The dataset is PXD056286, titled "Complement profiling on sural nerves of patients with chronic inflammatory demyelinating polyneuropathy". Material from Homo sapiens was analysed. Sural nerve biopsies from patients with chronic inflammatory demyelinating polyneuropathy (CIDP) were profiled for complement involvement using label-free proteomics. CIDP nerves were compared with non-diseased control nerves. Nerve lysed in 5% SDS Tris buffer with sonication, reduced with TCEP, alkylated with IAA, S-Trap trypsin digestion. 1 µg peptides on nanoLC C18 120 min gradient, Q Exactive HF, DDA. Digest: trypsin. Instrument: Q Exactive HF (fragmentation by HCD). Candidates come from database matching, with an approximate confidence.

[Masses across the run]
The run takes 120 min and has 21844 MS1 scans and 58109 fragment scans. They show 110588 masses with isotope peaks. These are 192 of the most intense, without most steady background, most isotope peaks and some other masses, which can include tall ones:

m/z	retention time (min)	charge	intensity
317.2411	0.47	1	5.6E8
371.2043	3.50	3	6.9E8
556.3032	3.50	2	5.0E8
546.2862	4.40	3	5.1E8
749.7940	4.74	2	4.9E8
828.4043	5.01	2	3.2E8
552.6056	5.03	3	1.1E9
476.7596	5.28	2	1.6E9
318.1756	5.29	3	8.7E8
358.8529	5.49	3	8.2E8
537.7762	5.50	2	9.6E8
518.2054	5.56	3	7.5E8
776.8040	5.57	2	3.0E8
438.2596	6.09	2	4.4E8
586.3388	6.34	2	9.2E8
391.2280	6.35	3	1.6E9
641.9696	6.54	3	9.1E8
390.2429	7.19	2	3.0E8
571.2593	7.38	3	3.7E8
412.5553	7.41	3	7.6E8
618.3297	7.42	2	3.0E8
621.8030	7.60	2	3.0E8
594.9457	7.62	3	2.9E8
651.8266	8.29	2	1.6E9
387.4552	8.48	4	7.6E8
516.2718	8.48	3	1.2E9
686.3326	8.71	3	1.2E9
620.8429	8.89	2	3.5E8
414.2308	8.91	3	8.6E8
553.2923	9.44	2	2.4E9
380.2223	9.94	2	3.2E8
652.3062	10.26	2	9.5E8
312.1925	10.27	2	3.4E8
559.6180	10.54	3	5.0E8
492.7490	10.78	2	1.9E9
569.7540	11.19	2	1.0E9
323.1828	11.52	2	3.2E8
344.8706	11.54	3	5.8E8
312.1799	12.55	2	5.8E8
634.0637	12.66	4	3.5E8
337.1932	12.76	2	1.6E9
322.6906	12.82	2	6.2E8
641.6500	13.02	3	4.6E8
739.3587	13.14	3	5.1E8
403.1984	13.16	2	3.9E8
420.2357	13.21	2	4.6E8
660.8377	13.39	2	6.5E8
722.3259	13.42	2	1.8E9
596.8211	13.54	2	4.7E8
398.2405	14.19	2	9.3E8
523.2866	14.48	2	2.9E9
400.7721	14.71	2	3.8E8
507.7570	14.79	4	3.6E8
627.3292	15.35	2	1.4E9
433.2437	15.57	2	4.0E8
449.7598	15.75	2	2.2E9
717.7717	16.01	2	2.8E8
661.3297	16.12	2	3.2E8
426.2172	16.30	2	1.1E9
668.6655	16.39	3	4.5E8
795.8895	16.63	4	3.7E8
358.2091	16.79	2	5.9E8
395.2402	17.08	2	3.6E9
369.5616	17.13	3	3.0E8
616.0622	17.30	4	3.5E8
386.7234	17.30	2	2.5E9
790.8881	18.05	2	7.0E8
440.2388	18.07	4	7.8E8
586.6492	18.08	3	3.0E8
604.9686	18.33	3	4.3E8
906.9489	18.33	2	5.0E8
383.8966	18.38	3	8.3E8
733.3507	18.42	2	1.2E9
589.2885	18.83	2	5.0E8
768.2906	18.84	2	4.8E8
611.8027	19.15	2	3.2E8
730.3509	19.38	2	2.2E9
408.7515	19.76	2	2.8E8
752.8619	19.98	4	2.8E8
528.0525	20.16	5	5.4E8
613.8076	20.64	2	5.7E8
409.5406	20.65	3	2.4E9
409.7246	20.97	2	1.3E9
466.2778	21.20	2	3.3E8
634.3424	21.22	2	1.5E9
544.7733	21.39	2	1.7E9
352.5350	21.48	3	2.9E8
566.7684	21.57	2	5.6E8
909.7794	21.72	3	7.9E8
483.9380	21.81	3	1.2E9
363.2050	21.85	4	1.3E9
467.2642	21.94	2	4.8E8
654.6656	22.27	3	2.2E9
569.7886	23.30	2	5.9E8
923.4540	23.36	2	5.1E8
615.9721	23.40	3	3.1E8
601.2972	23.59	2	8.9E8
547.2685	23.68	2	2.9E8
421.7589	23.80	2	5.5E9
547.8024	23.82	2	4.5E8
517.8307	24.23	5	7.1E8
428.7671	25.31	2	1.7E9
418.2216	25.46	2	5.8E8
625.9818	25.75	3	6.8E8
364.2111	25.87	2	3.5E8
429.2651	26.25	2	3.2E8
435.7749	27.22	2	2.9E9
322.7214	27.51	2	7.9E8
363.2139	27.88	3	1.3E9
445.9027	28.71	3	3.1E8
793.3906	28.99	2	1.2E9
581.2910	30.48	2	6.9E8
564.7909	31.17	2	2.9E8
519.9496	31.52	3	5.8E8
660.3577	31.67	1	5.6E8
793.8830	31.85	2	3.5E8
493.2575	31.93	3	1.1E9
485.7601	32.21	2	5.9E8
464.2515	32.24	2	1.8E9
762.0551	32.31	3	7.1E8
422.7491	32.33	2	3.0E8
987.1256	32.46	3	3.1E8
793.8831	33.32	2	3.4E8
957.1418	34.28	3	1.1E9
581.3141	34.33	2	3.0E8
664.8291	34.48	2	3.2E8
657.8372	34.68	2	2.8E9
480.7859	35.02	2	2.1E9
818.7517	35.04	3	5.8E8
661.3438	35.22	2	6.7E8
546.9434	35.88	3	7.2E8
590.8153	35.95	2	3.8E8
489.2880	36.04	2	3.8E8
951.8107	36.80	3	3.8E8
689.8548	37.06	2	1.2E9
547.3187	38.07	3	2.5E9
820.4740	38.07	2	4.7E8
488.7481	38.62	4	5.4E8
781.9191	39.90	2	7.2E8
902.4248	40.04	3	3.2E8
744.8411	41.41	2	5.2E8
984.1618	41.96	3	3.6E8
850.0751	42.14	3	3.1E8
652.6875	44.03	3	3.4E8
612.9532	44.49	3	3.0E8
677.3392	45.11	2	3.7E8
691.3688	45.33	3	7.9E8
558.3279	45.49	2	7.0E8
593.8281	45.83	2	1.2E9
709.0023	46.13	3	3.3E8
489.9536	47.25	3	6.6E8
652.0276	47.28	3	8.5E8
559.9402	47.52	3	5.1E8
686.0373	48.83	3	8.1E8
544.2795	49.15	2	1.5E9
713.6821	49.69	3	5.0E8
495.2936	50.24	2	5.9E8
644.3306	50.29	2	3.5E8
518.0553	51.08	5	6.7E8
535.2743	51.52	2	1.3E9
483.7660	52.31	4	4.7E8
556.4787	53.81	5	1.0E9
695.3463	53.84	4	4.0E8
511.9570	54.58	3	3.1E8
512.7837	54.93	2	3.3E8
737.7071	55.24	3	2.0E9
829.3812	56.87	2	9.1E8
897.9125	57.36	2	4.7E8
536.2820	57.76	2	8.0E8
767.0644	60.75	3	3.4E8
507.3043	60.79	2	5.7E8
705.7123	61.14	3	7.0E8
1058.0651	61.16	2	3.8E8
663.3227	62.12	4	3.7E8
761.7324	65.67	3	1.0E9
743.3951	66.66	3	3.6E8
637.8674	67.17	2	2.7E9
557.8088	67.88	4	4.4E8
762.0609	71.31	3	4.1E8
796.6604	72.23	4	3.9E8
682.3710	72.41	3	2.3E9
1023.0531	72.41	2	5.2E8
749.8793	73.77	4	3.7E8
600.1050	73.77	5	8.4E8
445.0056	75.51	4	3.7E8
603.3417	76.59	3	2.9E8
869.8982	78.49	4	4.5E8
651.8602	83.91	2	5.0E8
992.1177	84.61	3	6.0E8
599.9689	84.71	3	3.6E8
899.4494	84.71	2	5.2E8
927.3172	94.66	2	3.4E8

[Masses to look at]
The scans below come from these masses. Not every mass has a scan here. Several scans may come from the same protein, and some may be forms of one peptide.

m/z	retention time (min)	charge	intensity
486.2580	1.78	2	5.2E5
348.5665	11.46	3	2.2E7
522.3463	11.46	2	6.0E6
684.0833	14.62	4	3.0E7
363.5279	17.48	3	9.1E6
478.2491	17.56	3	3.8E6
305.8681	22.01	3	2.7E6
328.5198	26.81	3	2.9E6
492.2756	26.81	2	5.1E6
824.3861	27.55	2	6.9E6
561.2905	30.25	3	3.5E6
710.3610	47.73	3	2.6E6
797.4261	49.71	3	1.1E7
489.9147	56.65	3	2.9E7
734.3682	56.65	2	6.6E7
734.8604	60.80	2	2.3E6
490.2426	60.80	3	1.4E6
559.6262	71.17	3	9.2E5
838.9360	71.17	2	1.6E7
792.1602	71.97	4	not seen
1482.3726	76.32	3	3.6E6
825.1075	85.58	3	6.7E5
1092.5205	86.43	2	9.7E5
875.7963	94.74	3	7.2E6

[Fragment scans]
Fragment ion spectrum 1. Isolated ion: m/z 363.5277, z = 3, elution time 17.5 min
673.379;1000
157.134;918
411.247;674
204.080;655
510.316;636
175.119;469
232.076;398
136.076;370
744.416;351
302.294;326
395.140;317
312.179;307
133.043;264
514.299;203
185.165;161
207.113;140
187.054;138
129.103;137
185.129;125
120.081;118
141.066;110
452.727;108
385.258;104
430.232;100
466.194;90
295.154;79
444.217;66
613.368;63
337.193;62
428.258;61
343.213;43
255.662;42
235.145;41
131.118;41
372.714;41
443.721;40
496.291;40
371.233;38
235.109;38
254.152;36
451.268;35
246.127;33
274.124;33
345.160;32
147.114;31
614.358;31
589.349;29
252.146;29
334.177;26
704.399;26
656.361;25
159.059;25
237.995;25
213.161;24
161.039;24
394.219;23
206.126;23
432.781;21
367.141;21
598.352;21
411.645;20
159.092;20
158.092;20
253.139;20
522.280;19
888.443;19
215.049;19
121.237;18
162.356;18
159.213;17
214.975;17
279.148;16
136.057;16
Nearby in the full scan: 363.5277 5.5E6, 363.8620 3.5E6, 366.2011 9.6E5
Peptide matches:
- ALC[Carbamidomethyl]AYVVHR - secure
Annotated peaks: y5 at 673.379, a2 at 157.134, y3 at 411.247, int. C[Carbamidomethyl]A-CO at 204.080, y4 at 510.316, y1 at 175.119, int. C[Carbamidomethyl]A at 232.076, imm(Y) at 136.076, y6 at 744.416, int. C[Carbamidomethyl]AY at 395.140, y2 at 312.179, imm(C(cam)) at 133.043, int. AY-CO at 207.113, b2 at 185.129, y7^2+ at 452.727, y2-NH3 at 295.154, y7-NH3^2+ at 444.217, y5^2+ at 337.193, y4^2+ at 255.662, y6^2+ at 372.714, int. AY at 235.109, int. LC[Carbamidomethyl]-CO at 246.127, int. LC[Carbamidomethyl] at 274.124, b3 at 345.160, int. AYV at 334.177, y3-NH3 at 394.219, y3^2+ at 206.126, y1-NH3 at 158.092

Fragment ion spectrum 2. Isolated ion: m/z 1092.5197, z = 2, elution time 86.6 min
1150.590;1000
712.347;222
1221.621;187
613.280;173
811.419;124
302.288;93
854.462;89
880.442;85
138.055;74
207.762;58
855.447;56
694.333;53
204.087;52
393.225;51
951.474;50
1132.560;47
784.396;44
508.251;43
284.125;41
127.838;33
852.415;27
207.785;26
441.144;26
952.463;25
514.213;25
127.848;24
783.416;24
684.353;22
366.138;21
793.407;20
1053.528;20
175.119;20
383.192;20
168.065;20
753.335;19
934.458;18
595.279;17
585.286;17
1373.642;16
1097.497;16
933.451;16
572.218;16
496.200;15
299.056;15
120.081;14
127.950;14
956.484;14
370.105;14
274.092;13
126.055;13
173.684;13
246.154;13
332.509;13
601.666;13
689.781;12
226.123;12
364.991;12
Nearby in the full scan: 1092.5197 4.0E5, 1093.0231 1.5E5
Peptide matches: no confident match

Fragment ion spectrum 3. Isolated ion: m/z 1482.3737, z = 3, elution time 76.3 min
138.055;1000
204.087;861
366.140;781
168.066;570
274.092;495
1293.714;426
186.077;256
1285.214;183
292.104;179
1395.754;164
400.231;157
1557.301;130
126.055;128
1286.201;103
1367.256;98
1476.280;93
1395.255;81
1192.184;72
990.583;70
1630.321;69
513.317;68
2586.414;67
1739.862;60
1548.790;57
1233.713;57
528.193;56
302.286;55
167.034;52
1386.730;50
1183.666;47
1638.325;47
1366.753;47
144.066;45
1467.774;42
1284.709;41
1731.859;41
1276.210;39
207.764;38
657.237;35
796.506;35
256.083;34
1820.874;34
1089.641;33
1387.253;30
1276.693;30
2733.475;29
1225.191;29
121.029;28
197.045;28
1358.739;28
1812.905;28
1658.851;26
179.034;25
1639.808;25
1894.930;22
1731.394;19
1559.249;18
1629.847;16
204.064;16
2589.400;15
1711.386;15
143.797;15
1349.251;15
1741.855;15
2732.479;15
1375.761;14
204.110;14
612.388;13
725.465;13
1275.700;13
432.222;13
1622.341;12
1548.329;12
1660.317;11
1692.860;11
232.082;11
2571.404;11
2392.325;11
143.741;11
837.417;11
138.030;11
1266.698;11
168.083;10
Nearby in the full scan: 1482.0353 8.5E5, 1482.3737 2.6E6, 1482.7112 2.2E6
Peptide matches:
- QLINALQIN[Glycan:HexNAc4Hex5Fuc1NeuAc1]NTAVGHALVLPAGR with an M+2 precursor - probable
Annotated peaks: HexNAc fragment oxonium at 138.055, HexNAc oxonium at 204.087, HexHexNAc oxonium at 366.140, HexNAc-2H2O oxonium at 168.066, NeuAc-H2O oxonium at 274.092, Y1^2+ at 1293.714, HexNAc-H2O oxonium at 186.077, NeuAc oxonium at 292.104, Y2^2+ isotope at 1395.754, y4 at 400.231, Y4^2+ at 1557.301, Y1+Fuc^2+ isotope at 1367.256, Y3^2+ at 1476.280, Y2^2+ at 1395.255, Y0^2+ at 1192.184, y10 at 990.583, y5 at 513.317, Y1 at 2586.414, Hex2HexNAc oxonium at 528.193, Y5^2+ at 1638.325, Y1+Fuc^2+ at 1366.753, HexNAc fragment oxonium at 144.066, HexHexNAcNeuAc oxonium at 657.237, y8 at 796.506, y11 at 1089.641, b12-H2O at 1276.693, Y1+Fuc isotope at 2733.475, y14-NH3 at 1358.739, Y1+Fuc at 2732.479, y14 at 1375.761, y6 at 612.388, y7 at 725.465

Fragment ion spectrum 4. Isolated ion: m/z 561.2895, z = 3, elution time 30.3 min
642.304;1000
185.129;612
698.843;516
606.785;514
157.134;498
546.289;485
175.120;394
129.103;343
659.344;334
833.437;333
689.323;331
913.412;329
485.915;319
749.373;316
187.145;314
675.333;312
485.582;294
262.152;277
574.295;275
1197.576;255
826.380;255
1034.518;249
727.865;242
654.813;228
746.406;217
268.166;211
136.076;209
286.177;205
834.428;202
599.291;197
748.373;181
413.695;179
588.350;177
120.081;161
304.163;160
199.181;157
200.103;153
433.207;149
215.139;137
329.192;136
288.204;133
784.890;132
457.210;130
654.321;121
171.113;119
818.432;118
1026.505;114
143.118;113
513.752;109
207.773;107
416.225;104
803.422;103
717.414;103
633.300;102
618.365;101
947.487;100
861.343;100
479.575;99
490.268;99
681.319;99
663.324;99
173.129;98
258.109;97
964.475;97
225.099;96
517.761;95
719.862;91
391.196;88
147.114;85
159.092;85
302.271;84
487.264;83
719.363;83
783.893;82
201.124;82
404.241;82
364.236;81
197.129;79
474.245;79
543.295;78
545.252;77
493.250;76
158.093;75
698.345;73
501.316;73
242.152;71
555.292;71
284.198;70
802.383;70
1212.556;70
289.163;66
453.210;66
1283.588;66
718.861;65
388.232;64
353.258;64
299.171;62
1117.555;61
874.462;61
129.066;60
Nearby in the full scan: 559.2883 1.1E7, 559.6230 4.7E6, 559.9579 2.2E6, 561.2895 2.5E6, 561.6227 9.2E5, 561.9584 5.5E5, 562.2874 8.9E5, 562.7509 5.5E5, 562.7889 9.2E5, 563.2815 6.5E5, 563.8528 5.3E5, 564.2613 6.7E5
Peptide matches:
- LATLAGELSHDSASPGR - secure
Annotated peaks: y13^2+ at 642.304, b2 at 185.129, y14^2+ at 698.843, y12^2+ at 606.785, a2 at 157.134, y1 at 175.120, y7 at 689.323, y9 at 913.412, y15^2+ at 749.373, int. TL-CO at 187.145, y6 at 574.295, y8 at 826.380, b3-H2O at 268.166, b3 at 286.177, y8^2+ at 413.695, y4-NH3^2+ at 200.103, int. TL at 215.139, y3 at 329.192, y16^2+ at 784.890, y9^2+ at 457.210, y10 at 1026.505, y10^2+ at 513.752, y4 at 416.225, y13-H2O^2+ at 633.300, int. LS-CO at 173.129, int. AGE at 258.109, int. SH at 225.099, y5 at 487.264, int. LS at 201.124, int. TL-H2O at 197.129, y1-NH3 at 158.093, int. LAG at 242.152, precursor-H2O^3+ at 555.292, y12 at 1212.556, int. LSHD at 453.210, y13 at 1283.588, int. AG at 129.066
Apparently also in the isolation window: LLHSLDQAKEELER (3+, m/z 560.97): y2 at 304.163, b3 at 364.236, y4 at 546.289, y5 at 675.333, y6 at 803.422, y7 at 874.462, y9 at 1117.555

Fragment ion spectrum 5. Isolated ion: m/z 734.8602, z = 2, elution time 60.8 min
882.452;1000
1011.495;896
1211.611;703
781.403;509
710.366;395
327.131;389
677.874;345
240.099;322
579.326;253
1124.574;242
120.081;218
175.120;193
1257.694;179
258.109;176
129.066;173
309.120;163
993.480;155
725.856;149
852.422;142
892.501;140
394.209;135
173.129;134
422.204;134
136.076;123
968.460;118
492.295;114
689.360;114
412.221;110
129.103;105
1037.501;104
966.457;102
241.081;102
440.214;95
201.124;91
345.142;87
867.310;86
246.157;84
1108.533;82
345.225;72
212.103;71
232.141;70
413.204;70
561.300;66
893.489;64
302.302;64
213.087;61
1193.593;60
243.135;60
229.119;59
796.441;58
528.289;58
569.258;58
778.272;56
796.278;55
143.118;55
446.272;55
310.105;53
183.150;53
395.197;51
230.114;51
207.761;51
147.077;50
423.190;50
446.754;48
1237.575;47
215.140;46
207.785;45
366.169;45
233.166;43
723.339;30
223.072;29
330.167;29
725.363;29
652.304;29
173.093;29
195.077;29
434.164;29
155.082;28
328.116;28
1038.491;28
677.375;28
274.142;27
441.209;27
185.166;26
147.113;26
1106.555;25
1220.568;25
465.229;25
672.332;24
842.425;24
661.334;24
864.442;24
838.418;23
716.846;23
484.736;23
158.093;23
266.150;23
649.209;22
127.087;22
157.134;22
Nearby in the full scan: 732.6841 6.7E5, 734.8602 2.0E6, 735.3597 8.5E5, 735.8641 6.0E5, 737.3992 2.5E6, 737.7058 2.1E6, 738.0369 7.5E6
Peptide matches:
- Q[Deamidated]QSLETAMSFVAR - probable
- QQ[Deamidated]SLETAMSFVAR - outside chance
Annotated peaks, taking the likeliest candidate: y8 at 882.452, y9 at 1011.495, y11 at 1211.611, y7 at 781.403, y6 at 710.366, b3-H2O at 327.131, b2-H2O at 240.099, y5 at 579.326, y10 at 1124.574, imm(F) at 120.081, y1 at 175.120, b2 at 258.109, y9-H2O at 993.480, precursor-H2O^2+ at 725.856, int. SL-CO at 173.129, y4 at 492.295, b2-NH3 at 241.081, b4-H2O at 440.214, int. SL at 201.124, b3 at 345.142, y2 at 246.157, y3 at 345.225, y11-H2O at 1193.593, int. LE at 243.135, b5-H2O at 569.258, a2 at 230.114, int. LE-CO at 215.140, int. SLE at 330.167, int. TA at 173.093, int. TA-H2O at 155.082, b3-NH3 at 328.116, y12-H2O^2+ at 661.334, y8-H2O at 864.442, y1-NH3 at 158.093

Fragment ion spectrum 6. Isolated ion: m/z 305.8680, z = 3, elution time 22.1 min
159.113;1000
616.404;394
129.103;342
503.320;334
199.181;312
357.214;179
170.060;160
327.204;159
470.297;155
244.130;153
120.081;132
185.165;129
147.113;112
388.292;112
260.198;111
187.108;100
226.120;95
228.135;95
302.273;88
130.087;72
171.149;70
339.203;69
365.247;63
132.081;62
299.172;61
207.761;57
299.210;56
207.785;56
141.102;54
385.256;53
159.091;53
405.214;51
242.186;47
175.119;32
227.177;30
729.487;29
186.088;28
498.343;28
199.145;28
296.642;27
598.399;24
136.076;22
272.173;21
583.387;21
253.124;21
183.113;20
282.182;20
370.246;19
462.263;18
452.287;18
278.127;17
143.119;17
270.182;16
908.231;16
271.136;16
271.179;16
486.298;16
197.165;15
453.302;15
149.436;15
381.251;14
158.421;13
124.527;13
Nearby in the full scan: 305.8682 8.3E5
Peptide matches:
- SVLLDKIK - secure
Annotated peaks: a2 at 159.113, y5 at 616.404, y1-H2O at 129.103, y4 at 503.320, int. LL-CO at 199.181, int. LDK at 357.214, int. LLDK at 470.297, int. DK at 244.130, y1 at 147.113, y3 at 388.292, y2 at 260.198, b2 at 187.108, y1-NH3 at 130.087, y6^2+ at 365.247, y2-H2O at 242.186, int. LL at 227.177, y6 at 729.487, y5-H2O at 598.399, b3-H2O at 282.182, y4-NH3 at 486.298

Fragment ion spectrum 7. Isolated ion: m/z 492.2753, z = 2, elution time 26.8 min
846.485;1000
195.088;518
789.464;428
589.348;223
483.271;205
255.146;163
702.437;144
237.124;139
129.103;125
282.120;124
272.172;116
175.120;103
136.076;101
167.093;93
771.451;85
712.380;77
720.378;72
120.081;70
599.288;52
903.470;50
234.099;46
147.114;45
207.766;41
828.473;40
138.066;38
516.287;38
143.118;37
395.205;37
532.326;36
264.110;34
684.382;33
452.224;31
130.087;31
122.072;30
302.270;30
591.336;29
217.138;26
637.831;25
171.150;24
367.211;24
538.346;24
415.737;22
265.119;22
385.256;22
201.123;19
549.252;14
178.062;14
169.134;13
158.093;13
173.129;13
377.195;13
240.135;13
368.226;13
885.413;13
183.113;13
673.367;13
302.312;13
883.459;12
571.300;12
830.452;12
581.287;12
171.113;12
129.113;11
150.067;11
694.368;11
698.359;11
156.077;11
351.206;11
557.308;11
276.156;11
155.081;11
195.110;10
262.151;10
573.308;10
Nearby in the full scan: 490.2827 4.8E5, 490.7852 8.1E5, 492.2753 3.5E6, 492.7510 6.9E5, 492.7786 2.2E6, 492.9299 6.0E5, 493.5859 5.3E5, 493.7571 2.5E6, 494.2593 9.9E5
Peptide matches:
- HGSLGFLPR - secure
Annotated peaks: y8 at 846.485, b2 at 195.088, y7 at 789.464, y5 at 589.348, precursor-H2O^2+ at 483.271, y2-NH3 at 255.146, y6 at 702.437, b3 at 282.120, y2 at 272.172, y1 at 175.120, a2 at 167.093, y7-H2O at 771.451, b7 at 712.380, imm(F) at 120.081, y8-H2O at 828.473, int. LG-CO at 143.118, b4 at 395.205, y4 at 532.326, b3-H2O at 264.110, a7 at 684.382, b5 at 452.224, a4 at 367.211, y3 at 385.256, int. SL at 201.123, y1-NH3 at 158.093, int. SL-CO at 173.129, b4-H2O at 377.195, y3-NH3 at 368.226, int. SL-H2O at 183.113, b6-H2O at 581.287, int. LG at 171.113, imm(R) at 129.113, b7-H2O at 694.368

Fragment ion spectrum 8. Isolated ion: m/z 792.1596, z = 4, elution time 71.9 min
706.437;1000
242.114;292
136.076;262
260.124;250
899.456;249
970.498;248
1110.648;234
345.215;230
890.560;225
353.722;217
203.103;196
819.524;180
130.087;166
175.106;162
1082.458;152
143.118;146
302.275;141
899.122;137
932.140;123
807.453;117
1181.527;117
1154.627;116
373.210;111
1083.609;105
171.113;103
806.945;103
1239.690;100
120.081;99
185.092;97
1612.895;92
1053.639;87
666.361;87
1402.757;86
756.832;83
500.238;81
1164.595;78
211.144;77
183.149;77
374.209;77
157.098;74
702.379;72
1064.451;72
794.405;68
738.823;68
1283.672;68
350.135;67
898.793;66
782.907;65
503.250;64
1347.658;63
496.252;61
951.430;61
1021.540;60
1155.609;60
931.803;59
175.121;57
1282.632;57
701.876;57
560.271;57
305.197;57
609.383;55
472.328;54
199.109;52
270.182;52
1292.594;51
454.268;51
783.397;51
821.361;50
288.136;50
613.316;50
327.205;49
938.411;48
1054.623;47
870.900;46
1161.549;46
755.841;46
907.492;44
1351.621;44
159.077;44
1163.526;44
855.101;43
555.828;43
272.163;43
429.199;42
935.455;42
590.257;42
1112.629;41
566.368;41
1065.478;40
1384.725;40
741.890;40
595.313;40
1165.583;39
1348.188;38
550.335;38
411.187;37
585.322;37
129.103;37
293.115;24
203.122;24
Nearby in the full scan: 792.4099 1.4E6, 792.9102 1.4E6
Peptide matches:
- TTGIVMDS[Dehydrated]GDGVTHTVPIYEGYALPHAILR - outside chance
- TTGIVMD[Dehydrated]SGDGVTHTVPIYEGYALPHAILR - outside chance
- TTGIVMDSGD[Dehydrated]GVTHTVPIYEGYALPHAILR - outside chance
- TTGIVMDSGDGVTHT[Dehydrated]VPIYEGYALPHAILR - outside chance
Annotated peaks, taking the likeliest candidate: y6 at 706.437, b3-H2O at 242.114, imm(Y) at 136.076, b3 at 260.124, y25^3+ 2nd isotope at 899.456, y10 at 1110.648, y6-NH3^2+ at 345.215, y8 at 890.560, y6^2+ at 353.722, b2 at 203.103, y7 at 819.524, a2 at 175.106, int. GI-CO at 143.118, y25^3+ isotope at 899.122, y26^3+ isotope at 932.140, y14^2+ isotope at 807.453, b4 at 373.210, int. GI at 171.113, y14^2+ at 806.945, y11 at 1239.690, b2-H2O at 185.092, y14 at 1612.895, y9 at 1053.639, y12 at 1402.757, int. PI at 211.144, int. PI-CO at 183.149, int. PIY at 374.209, int. GV at 157.098, y12^2+ isotope at 702.379, int. YEG at 350.135, y25^3+ at 898.793, int. PIYE at 503.250, b26^2+ at 1347.658, y26^3+ at 931.803, y1 at 175.121, y12^2+ at 701.876, int. PIYEG at 560.271, y5^2+ at 305.197, y5 at 609.383, y4 at 472.328, int. GIV at 270.182, b5-H2O at 454.268, int. TG at 159.077, y24^3+ at 855.101, y10^2+ at 555.828, int. TGI at 272.163, y12-H2O at 1384.725, int. GV-CO at 129.103, int. YE at 293.115

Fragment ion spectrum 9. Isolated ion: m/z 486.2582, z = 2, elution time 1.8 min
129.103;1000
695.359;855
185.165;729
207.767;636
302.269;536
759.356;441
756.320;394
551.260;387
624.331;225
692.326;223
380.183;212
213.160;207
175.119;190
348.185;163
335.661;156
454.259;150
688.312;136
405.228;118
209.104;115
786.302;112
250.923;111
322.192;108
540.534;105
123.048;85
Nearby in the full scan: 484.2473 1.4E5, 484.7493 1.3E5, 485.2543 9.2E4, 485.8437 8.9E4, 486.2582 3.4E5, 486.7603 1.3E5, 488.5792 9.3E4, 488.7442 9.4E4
Peptide matches:
- VIAHTQM[Oxidation]R - favoured
Annotated peaks: y6-CH4SO at 695.359, a2 at 185.165, y6 at 759.356, y4 at 551.260, y6^2+ at 380.183, b2 at 213.160, y1 at 175.119, y6-CH4SO^2+ at 348.185, y5-H2O^2+ at 335.661, precursor-CH4SO^2+ at 454.259, y5 at 688.312

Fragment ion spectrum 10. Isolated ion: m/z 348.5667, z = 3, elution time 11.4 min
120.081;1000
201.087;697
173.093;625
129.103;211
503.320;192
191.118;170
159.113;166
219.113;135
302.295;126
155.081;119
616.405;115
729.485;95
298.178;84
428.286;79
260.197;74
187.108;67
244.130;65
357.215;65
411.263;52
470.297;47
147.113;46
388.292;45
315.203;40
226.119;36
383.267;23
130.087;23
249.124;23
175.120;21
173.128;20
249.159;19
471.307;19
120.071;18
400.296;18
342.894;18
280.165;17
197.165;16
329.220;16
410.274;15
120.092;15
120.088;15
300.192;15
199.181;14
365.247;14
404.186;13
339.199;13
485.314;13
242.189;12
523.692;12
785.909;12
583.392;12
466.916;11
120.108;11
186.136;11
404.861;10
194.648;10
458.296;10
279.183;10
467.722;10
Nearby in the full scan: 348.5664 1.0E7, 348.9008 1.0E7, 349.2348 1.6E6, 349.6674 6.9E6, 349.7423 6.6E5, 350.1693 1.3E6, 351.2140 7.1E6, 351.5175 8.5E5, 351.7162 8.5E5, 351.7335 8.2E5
Relative to scan 6, the neutral mass is about 128.10 Da heavier. The peaks in common include that scan's y1, y2, y3, y4, y5, y6 and y6^2+. Shifted by that mass: that scan's b2 to 315.203 (b3 here).
Peptide matches:
- KSVLLDKIK - secure
Annotated peaks: y1-H2O at 129.103, y4 at 503.320, y5 at 616.405, y6 at 729.485, b3-NH3 at 298.178, b4 at 428.286, y2 at 260.197, b4-NH3 at 411.263, y1 at 147.113, y3 at 388.292, b3 at 315.203, y1-NH3 at 130.087, precursor-NH3^3+ at 342.894, b4-H2O at 410.274, y5-NH3^2+ at 300.192, y6^2+ at 365.247, y4-H2O at 485.314, y3-NH3^2+ at 186.136, y3^2+ at 194.648, y8^2+ at 458.296

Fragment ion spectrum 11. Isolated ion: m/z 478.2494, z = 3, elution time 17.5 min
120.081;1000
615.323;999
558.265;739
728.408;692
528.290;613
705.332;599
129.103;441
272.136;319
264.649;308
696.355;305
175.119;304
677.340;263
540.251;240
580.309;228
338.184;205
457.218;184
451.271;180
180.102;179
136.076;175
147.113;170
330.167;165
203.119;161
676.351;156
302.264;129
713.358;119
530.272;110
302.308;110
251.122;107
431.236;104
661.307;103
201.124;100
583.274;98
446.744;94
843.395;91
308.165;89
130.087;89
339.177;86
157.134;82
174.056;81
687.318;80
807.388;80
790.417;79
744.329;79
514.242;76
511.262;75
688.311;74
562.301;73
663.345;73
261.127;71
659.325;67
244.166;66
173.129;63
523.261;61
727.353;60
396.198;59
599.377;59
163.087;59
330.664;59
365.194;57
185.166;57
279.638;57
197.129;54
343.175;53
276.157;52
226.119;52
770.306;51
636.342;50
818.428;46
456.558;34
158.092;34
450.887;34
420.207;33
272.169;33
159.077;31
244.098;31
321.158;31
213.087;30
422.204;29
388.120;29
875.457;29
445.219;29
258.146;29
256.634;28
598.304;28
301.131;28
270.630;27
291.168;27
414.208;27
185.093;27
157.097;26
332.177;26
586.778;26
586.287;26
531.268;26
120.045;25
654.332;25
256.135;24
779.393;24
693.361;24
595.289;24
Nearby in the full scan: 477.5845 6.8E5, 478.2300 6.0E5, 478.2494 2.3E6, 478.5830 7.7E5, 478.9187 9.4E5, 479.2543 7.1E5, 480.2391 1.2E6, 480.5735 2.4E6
Peptide matches:
- RN[Deamidated]ANTFISPQQR - probable
Annotated peaks: imm(F) at 120.081, y5 at 615.323, b5 at 558.265, y6 at 728.408, y4 at 528.290, b6 at 705.332, b2 at 272.136, y4^2+ at 264.649, y1 at 175.119, a6 at 677.340, b5-H2O at 540.251, b4 at 457.218, a5 at 530.272, y3 at 431.236, int. IS at 201.124, y5^2+ at 308.165, b6-H2O at 687.318, y4-NH3 at 511.262, b6-NH3 at 688.311, int. IS-CO at 173.129, b3-H2O^2+ at 163.087, b5^2+ at 279.638, b3 at 343.175, int. PQ at 226.119, b7 at 818.428, y1-NH3 at 158.092, y5-NH3 at 598.304, b5-H2O^2+ at 270.630, y3-NH3 at 414.208, int. SP at 185.093, int. SP-CO at 157.097, y4-NH3^2+ at 256.135

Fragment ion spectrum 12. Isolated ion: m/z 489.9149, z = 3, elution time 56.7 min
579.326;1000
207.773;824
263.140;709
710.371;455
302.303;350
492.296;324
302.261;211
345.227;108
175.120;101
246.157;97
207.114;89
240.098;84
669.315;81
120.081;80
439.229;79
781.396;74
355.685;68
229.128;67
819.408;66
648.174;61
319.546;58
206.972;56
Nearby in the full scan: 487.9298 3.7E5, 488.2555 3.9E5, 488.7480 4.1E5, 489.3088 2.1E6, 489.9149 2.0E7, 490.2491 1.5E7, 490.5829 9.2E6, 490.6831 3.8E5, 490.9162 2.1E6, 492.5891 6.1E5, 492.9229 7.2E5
Relative to scan 5, the neutral mass is about 0.98 Da lighter. The peaks in common include scan 5's y1, y2, y3, y4, y5, y6 and y7.
Peptide matches:
- QQSLETAMSFVAR - secure
Annotated peaks: y5 at 579.326, y6 at 710.371, y4 at 492.296, y3 at 345.227, y1 at 175.120, y2 at 246.157, b2-NH3 at 240.098, b6-H2O at 669.315, imm(F) at 120.081, b4-H2O at 439.229, y7 at 781.396, y6^2+ at 355.685, a2 at 229.128

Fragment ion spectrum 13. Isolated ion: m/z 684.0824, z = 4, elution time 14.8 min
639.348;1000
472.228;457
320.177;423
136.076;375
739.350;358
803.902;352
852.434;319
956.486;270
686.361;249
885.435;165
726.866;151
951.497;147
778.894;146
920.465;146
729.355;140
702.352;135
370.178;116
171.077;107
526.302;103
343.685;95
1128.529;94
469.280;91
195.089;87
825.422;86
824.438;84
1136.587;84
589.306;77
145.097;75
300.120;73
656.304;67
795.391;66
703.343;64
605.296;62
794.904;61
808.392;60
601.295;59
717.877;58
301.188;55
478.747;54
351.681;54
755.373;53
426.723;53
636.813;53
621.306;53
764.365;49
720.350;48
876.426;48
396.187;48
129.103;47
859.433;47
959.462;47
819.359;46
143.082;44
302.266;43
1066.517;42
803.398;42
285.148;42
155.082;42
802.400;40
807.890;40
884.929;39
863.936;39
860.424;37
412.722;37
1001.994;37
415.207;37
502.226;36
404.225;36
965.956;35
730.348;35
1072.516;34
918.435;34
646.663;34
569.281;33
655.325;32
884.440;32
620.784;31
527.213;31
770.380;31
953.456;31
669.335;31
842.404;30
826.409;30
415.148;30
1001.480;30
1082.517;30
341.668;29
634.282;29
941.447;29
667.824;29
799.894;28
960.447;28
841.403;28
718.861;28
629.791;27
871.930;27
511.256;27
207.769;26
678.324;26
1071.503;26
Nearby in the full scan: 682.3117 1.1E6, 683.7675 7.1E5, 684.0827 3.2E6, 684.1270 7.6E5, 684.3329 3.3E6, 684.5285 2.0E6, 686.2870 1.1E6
Peptide matches: no reliable match

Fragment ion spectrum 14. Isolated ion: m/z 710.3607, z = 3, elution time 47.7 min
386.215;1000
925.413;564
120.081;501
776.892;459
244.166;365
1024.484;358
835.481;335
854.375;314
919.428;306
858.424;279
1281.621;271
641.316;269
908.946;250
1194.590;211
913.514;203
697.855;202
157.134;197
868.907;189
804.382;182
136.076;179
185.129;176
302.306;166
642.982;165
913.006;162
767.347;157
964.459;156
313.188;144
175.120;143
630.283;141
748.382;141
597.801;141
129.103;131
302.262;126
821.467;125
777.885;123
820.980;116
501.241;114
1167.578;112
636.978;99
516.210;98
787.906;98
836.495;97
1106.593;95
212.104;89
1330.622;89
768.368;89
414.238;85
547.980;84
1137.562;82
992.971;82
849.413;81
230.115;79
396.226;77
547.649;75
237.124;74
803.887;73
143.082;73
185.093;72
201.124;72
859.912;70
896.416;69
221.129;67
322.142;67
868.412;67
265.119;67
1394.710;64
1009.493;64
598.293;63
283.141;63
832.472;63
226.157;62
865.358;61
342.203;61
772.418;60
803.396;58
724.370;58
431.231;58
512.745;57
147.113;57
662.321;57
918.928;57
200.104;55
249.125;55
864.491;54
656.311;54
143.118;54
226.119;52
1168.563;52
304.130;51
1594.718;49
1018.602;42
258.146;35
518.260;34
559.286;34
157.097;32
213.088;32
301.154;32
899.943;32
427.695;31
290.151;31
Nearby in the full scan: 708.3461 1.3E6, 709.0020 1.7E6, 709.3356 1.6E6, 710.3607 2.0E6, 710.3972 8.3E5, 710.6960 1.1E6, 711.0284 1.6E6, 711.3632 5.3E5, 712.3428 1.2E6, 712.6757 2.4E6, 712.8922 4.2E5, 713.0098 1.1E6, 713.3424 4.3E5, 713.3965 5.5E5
Peptide matches:
- LAQTYGTLSGLVASHEDPNR - secure
Annotated peaks: y3 at 386.215, y8 at 925.413, y15^2+ at 776.892, y9 at 1024.484, y7 at 854.375, y16^2+ at 858.424, y12 at 1281.621, y12^2+ at 641.316, y17^2+ at 908.946, y11 at 1194.590, y13^2+ at 697.855, a2 at 157.134, imm(Y) at 136.076, b2 at 185.129, y6 at 767.347, y18-NH3^2+ at 964.459, b3 at 313.188, y1 at 175.120, y5 at 630.283, y14^2+ at 748.382, y11^2+ at 597.801, y4 at 501.241, int. PN at 212.104, y15-NH3^2+ at 768.368, b4 at 414.238, y10 at 1137.562, y16-H2O^2+ at 849.413, int. QT at 230.115, b4-H2O at 396.226, int. TY-CO at 237.124, int. DP-CO at 185.093, int. LS at 201.124, int. TYG at 322.142, int. TY at 265.119, y13 at 1394.710, int. AQT-H2O at 283.141, y9^2+ at 512.745, int. AQ at 200.104, int. TYG-H2O at 304.130, int. LSG at 258.146, b5-H2O at 559.286, int. DP at 213.088, int. AQT at 301.154, y17-H2O^2+ at 899.943, y7^2+ at 427.695

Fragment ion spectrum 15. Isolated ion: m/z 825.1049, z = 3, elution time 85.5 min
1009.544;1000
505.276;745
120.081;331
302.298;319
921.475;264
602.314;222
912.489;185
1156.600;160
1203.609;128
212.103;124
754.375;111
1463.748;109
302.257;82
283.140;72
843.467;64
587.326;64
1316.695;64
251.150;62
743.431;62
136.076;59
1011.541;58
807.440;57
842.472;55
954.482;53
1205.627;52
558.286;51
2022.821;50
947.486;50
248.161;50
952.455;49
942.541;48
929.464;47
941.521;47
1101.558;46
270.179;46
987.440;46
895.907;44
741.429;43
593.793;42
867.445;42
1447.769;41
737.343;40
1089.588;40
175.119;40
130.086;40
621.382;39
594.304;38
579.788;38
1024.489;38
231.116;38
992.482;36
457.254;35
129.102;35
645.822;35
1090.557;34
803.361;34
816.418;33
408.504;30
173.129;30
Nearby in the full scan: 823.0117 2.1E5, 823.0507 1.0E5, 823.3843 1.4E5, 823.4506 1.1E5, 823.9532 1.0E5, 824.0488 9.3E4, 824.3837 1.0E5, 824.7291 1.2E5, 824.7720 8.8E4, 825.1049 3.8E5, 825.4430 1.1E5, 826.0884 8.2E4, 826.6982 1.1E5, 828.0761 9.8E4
Peptide matches: unassigned

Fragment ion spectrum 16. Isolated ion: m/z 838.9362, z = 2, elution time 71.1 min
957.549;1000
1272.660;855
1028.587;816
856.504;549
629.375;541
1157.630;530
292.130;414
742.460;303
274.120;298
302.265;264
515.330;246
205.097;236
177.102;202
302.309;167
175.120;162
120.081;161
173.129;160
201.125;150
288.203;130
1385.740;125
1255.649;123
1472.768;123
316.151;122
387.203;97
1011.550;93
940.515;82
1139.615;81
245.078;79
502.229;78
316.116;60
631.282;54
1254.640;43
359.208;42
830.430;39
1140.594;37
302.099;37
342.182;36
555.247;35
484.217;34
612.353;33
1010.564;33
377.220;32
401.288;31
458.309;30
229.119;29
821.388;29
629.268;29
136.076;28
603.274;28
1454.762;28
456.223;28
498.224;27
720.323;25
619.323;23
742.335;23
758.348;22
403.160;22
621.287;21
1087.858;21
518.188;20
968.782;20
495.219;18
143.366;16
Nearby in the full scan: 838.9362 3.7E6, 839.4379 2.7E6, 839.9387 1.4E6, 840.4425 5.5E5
Peptide matches:
- GFSLDEATNLNGGLLR - secure
Annotated peaks: y9 at 957.549, y12 at 1272.660, y10 at 1028.587, y8 at 856.504, y6 at 629.375, y11 at 1157.630, b3 at 292.130, y7 at 742.460, b3-H2O at 274.120, y5 at 515.330, b2 at 205.097, a2 at 177.102, y1 at 175.120, imm(F) at 120.081, int. SL-CO at 173.129, int. SL at 201.125, y2 at 288.203, y13 at 1385.740, y14 at 1472.768, int. SLD at 316.151, b4-H2O at 387.203, y10-NH3 at 1011.550, y9-NH3 at 940.515, y11-H2O at 1139.615, int. DE at 245.078, b5-H2O at 502.229, int. DEA at 316.116, y12-H2O at 1254.640, precursor-NH3^2+ at 830.430, y11-NH3 at 1140.594, y6-NH3 at 612.353, y3 at 401.288, y4 at 458.309, int. LD at 229.119, y14-H2O at 1454.762, b7 at 720.323

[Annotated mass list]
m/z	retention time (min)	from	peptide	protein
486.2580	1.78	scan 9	VIAHTQM[Oxidation]R (uncertain)	RPL3, if the peptide is right
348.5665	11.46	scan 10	KSVLLDKIK	COL6A3
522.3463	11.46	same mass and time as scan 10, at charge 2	KSVLLDKIK	COL6A3
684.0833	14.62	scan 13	unknown	-
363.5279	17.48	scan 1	ALC[Carbamidomethyl]AYVVHR	EMILIN3
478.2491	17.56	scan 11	RN[Deamidated]ANTFISPQQR	MGP
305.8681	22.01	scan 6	SVLLDKIK	COL6A3
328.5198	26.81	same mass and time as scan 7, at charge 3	HGSLGFLPR	RPL3
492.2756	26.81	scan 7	HGSLGFLPR	RPL3
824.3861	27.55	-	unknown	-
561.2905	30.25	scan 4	LATLAGELSHDSASPGR	EMILIN3
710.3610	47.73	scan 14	LAQTYGTLSGLVASHEDPNR	EMILIN3
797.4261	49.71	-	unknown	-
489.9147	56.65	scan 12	QQSLETAMSFVAR	COL6A3
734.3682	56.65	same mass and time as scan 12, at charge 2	QQSLETAMSFVAR	COL6A3
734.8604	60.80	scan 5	Q[Deamidated]QSLETAMSFVAR (site uncertain)	COL6A3
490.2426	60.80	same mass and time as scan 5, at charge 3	Q[Deamidated]QSLETAMSFVAR (site uncertain)	COL6A3
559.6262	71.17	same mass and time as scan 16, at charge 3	GFSLDEATNLNGGLLR	ITIH1
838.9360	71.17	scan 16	GFSLDEATNLNGGLLR	ITIH1
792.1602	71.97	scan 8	TTGIVMDS[Dehydrated]GDGVTHTVPIYEGYALPHAILR (only a guess)	ACTG1 (or a close relative), if the peptide is right
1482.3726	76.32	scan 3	QLINALQIN[Glycan:HexNAc4Hex5Fuc1NeuAc1]NTAVGHALVLPAGR with an M+2 precursor	COL6A3
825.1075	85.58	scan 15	unknown	-
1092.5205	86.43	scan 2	unknown	-
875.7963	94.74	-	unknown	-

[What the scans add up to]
- Scans 1, 4 and 14: 3 peptides of EMILIN-3 (EMILIN3, Q9NT22). These scans cover residues 57-65, 193-212 and 481-497 of its 766 residues.
- Scans 3, 5, 6, 10 and 12: 4 peptides of Collagen alpha-3(VI) chain (COL6A3, P12111). These scans cover residues 2466-2474, 2484-2496 and 2550-2572 of its 3177 residues.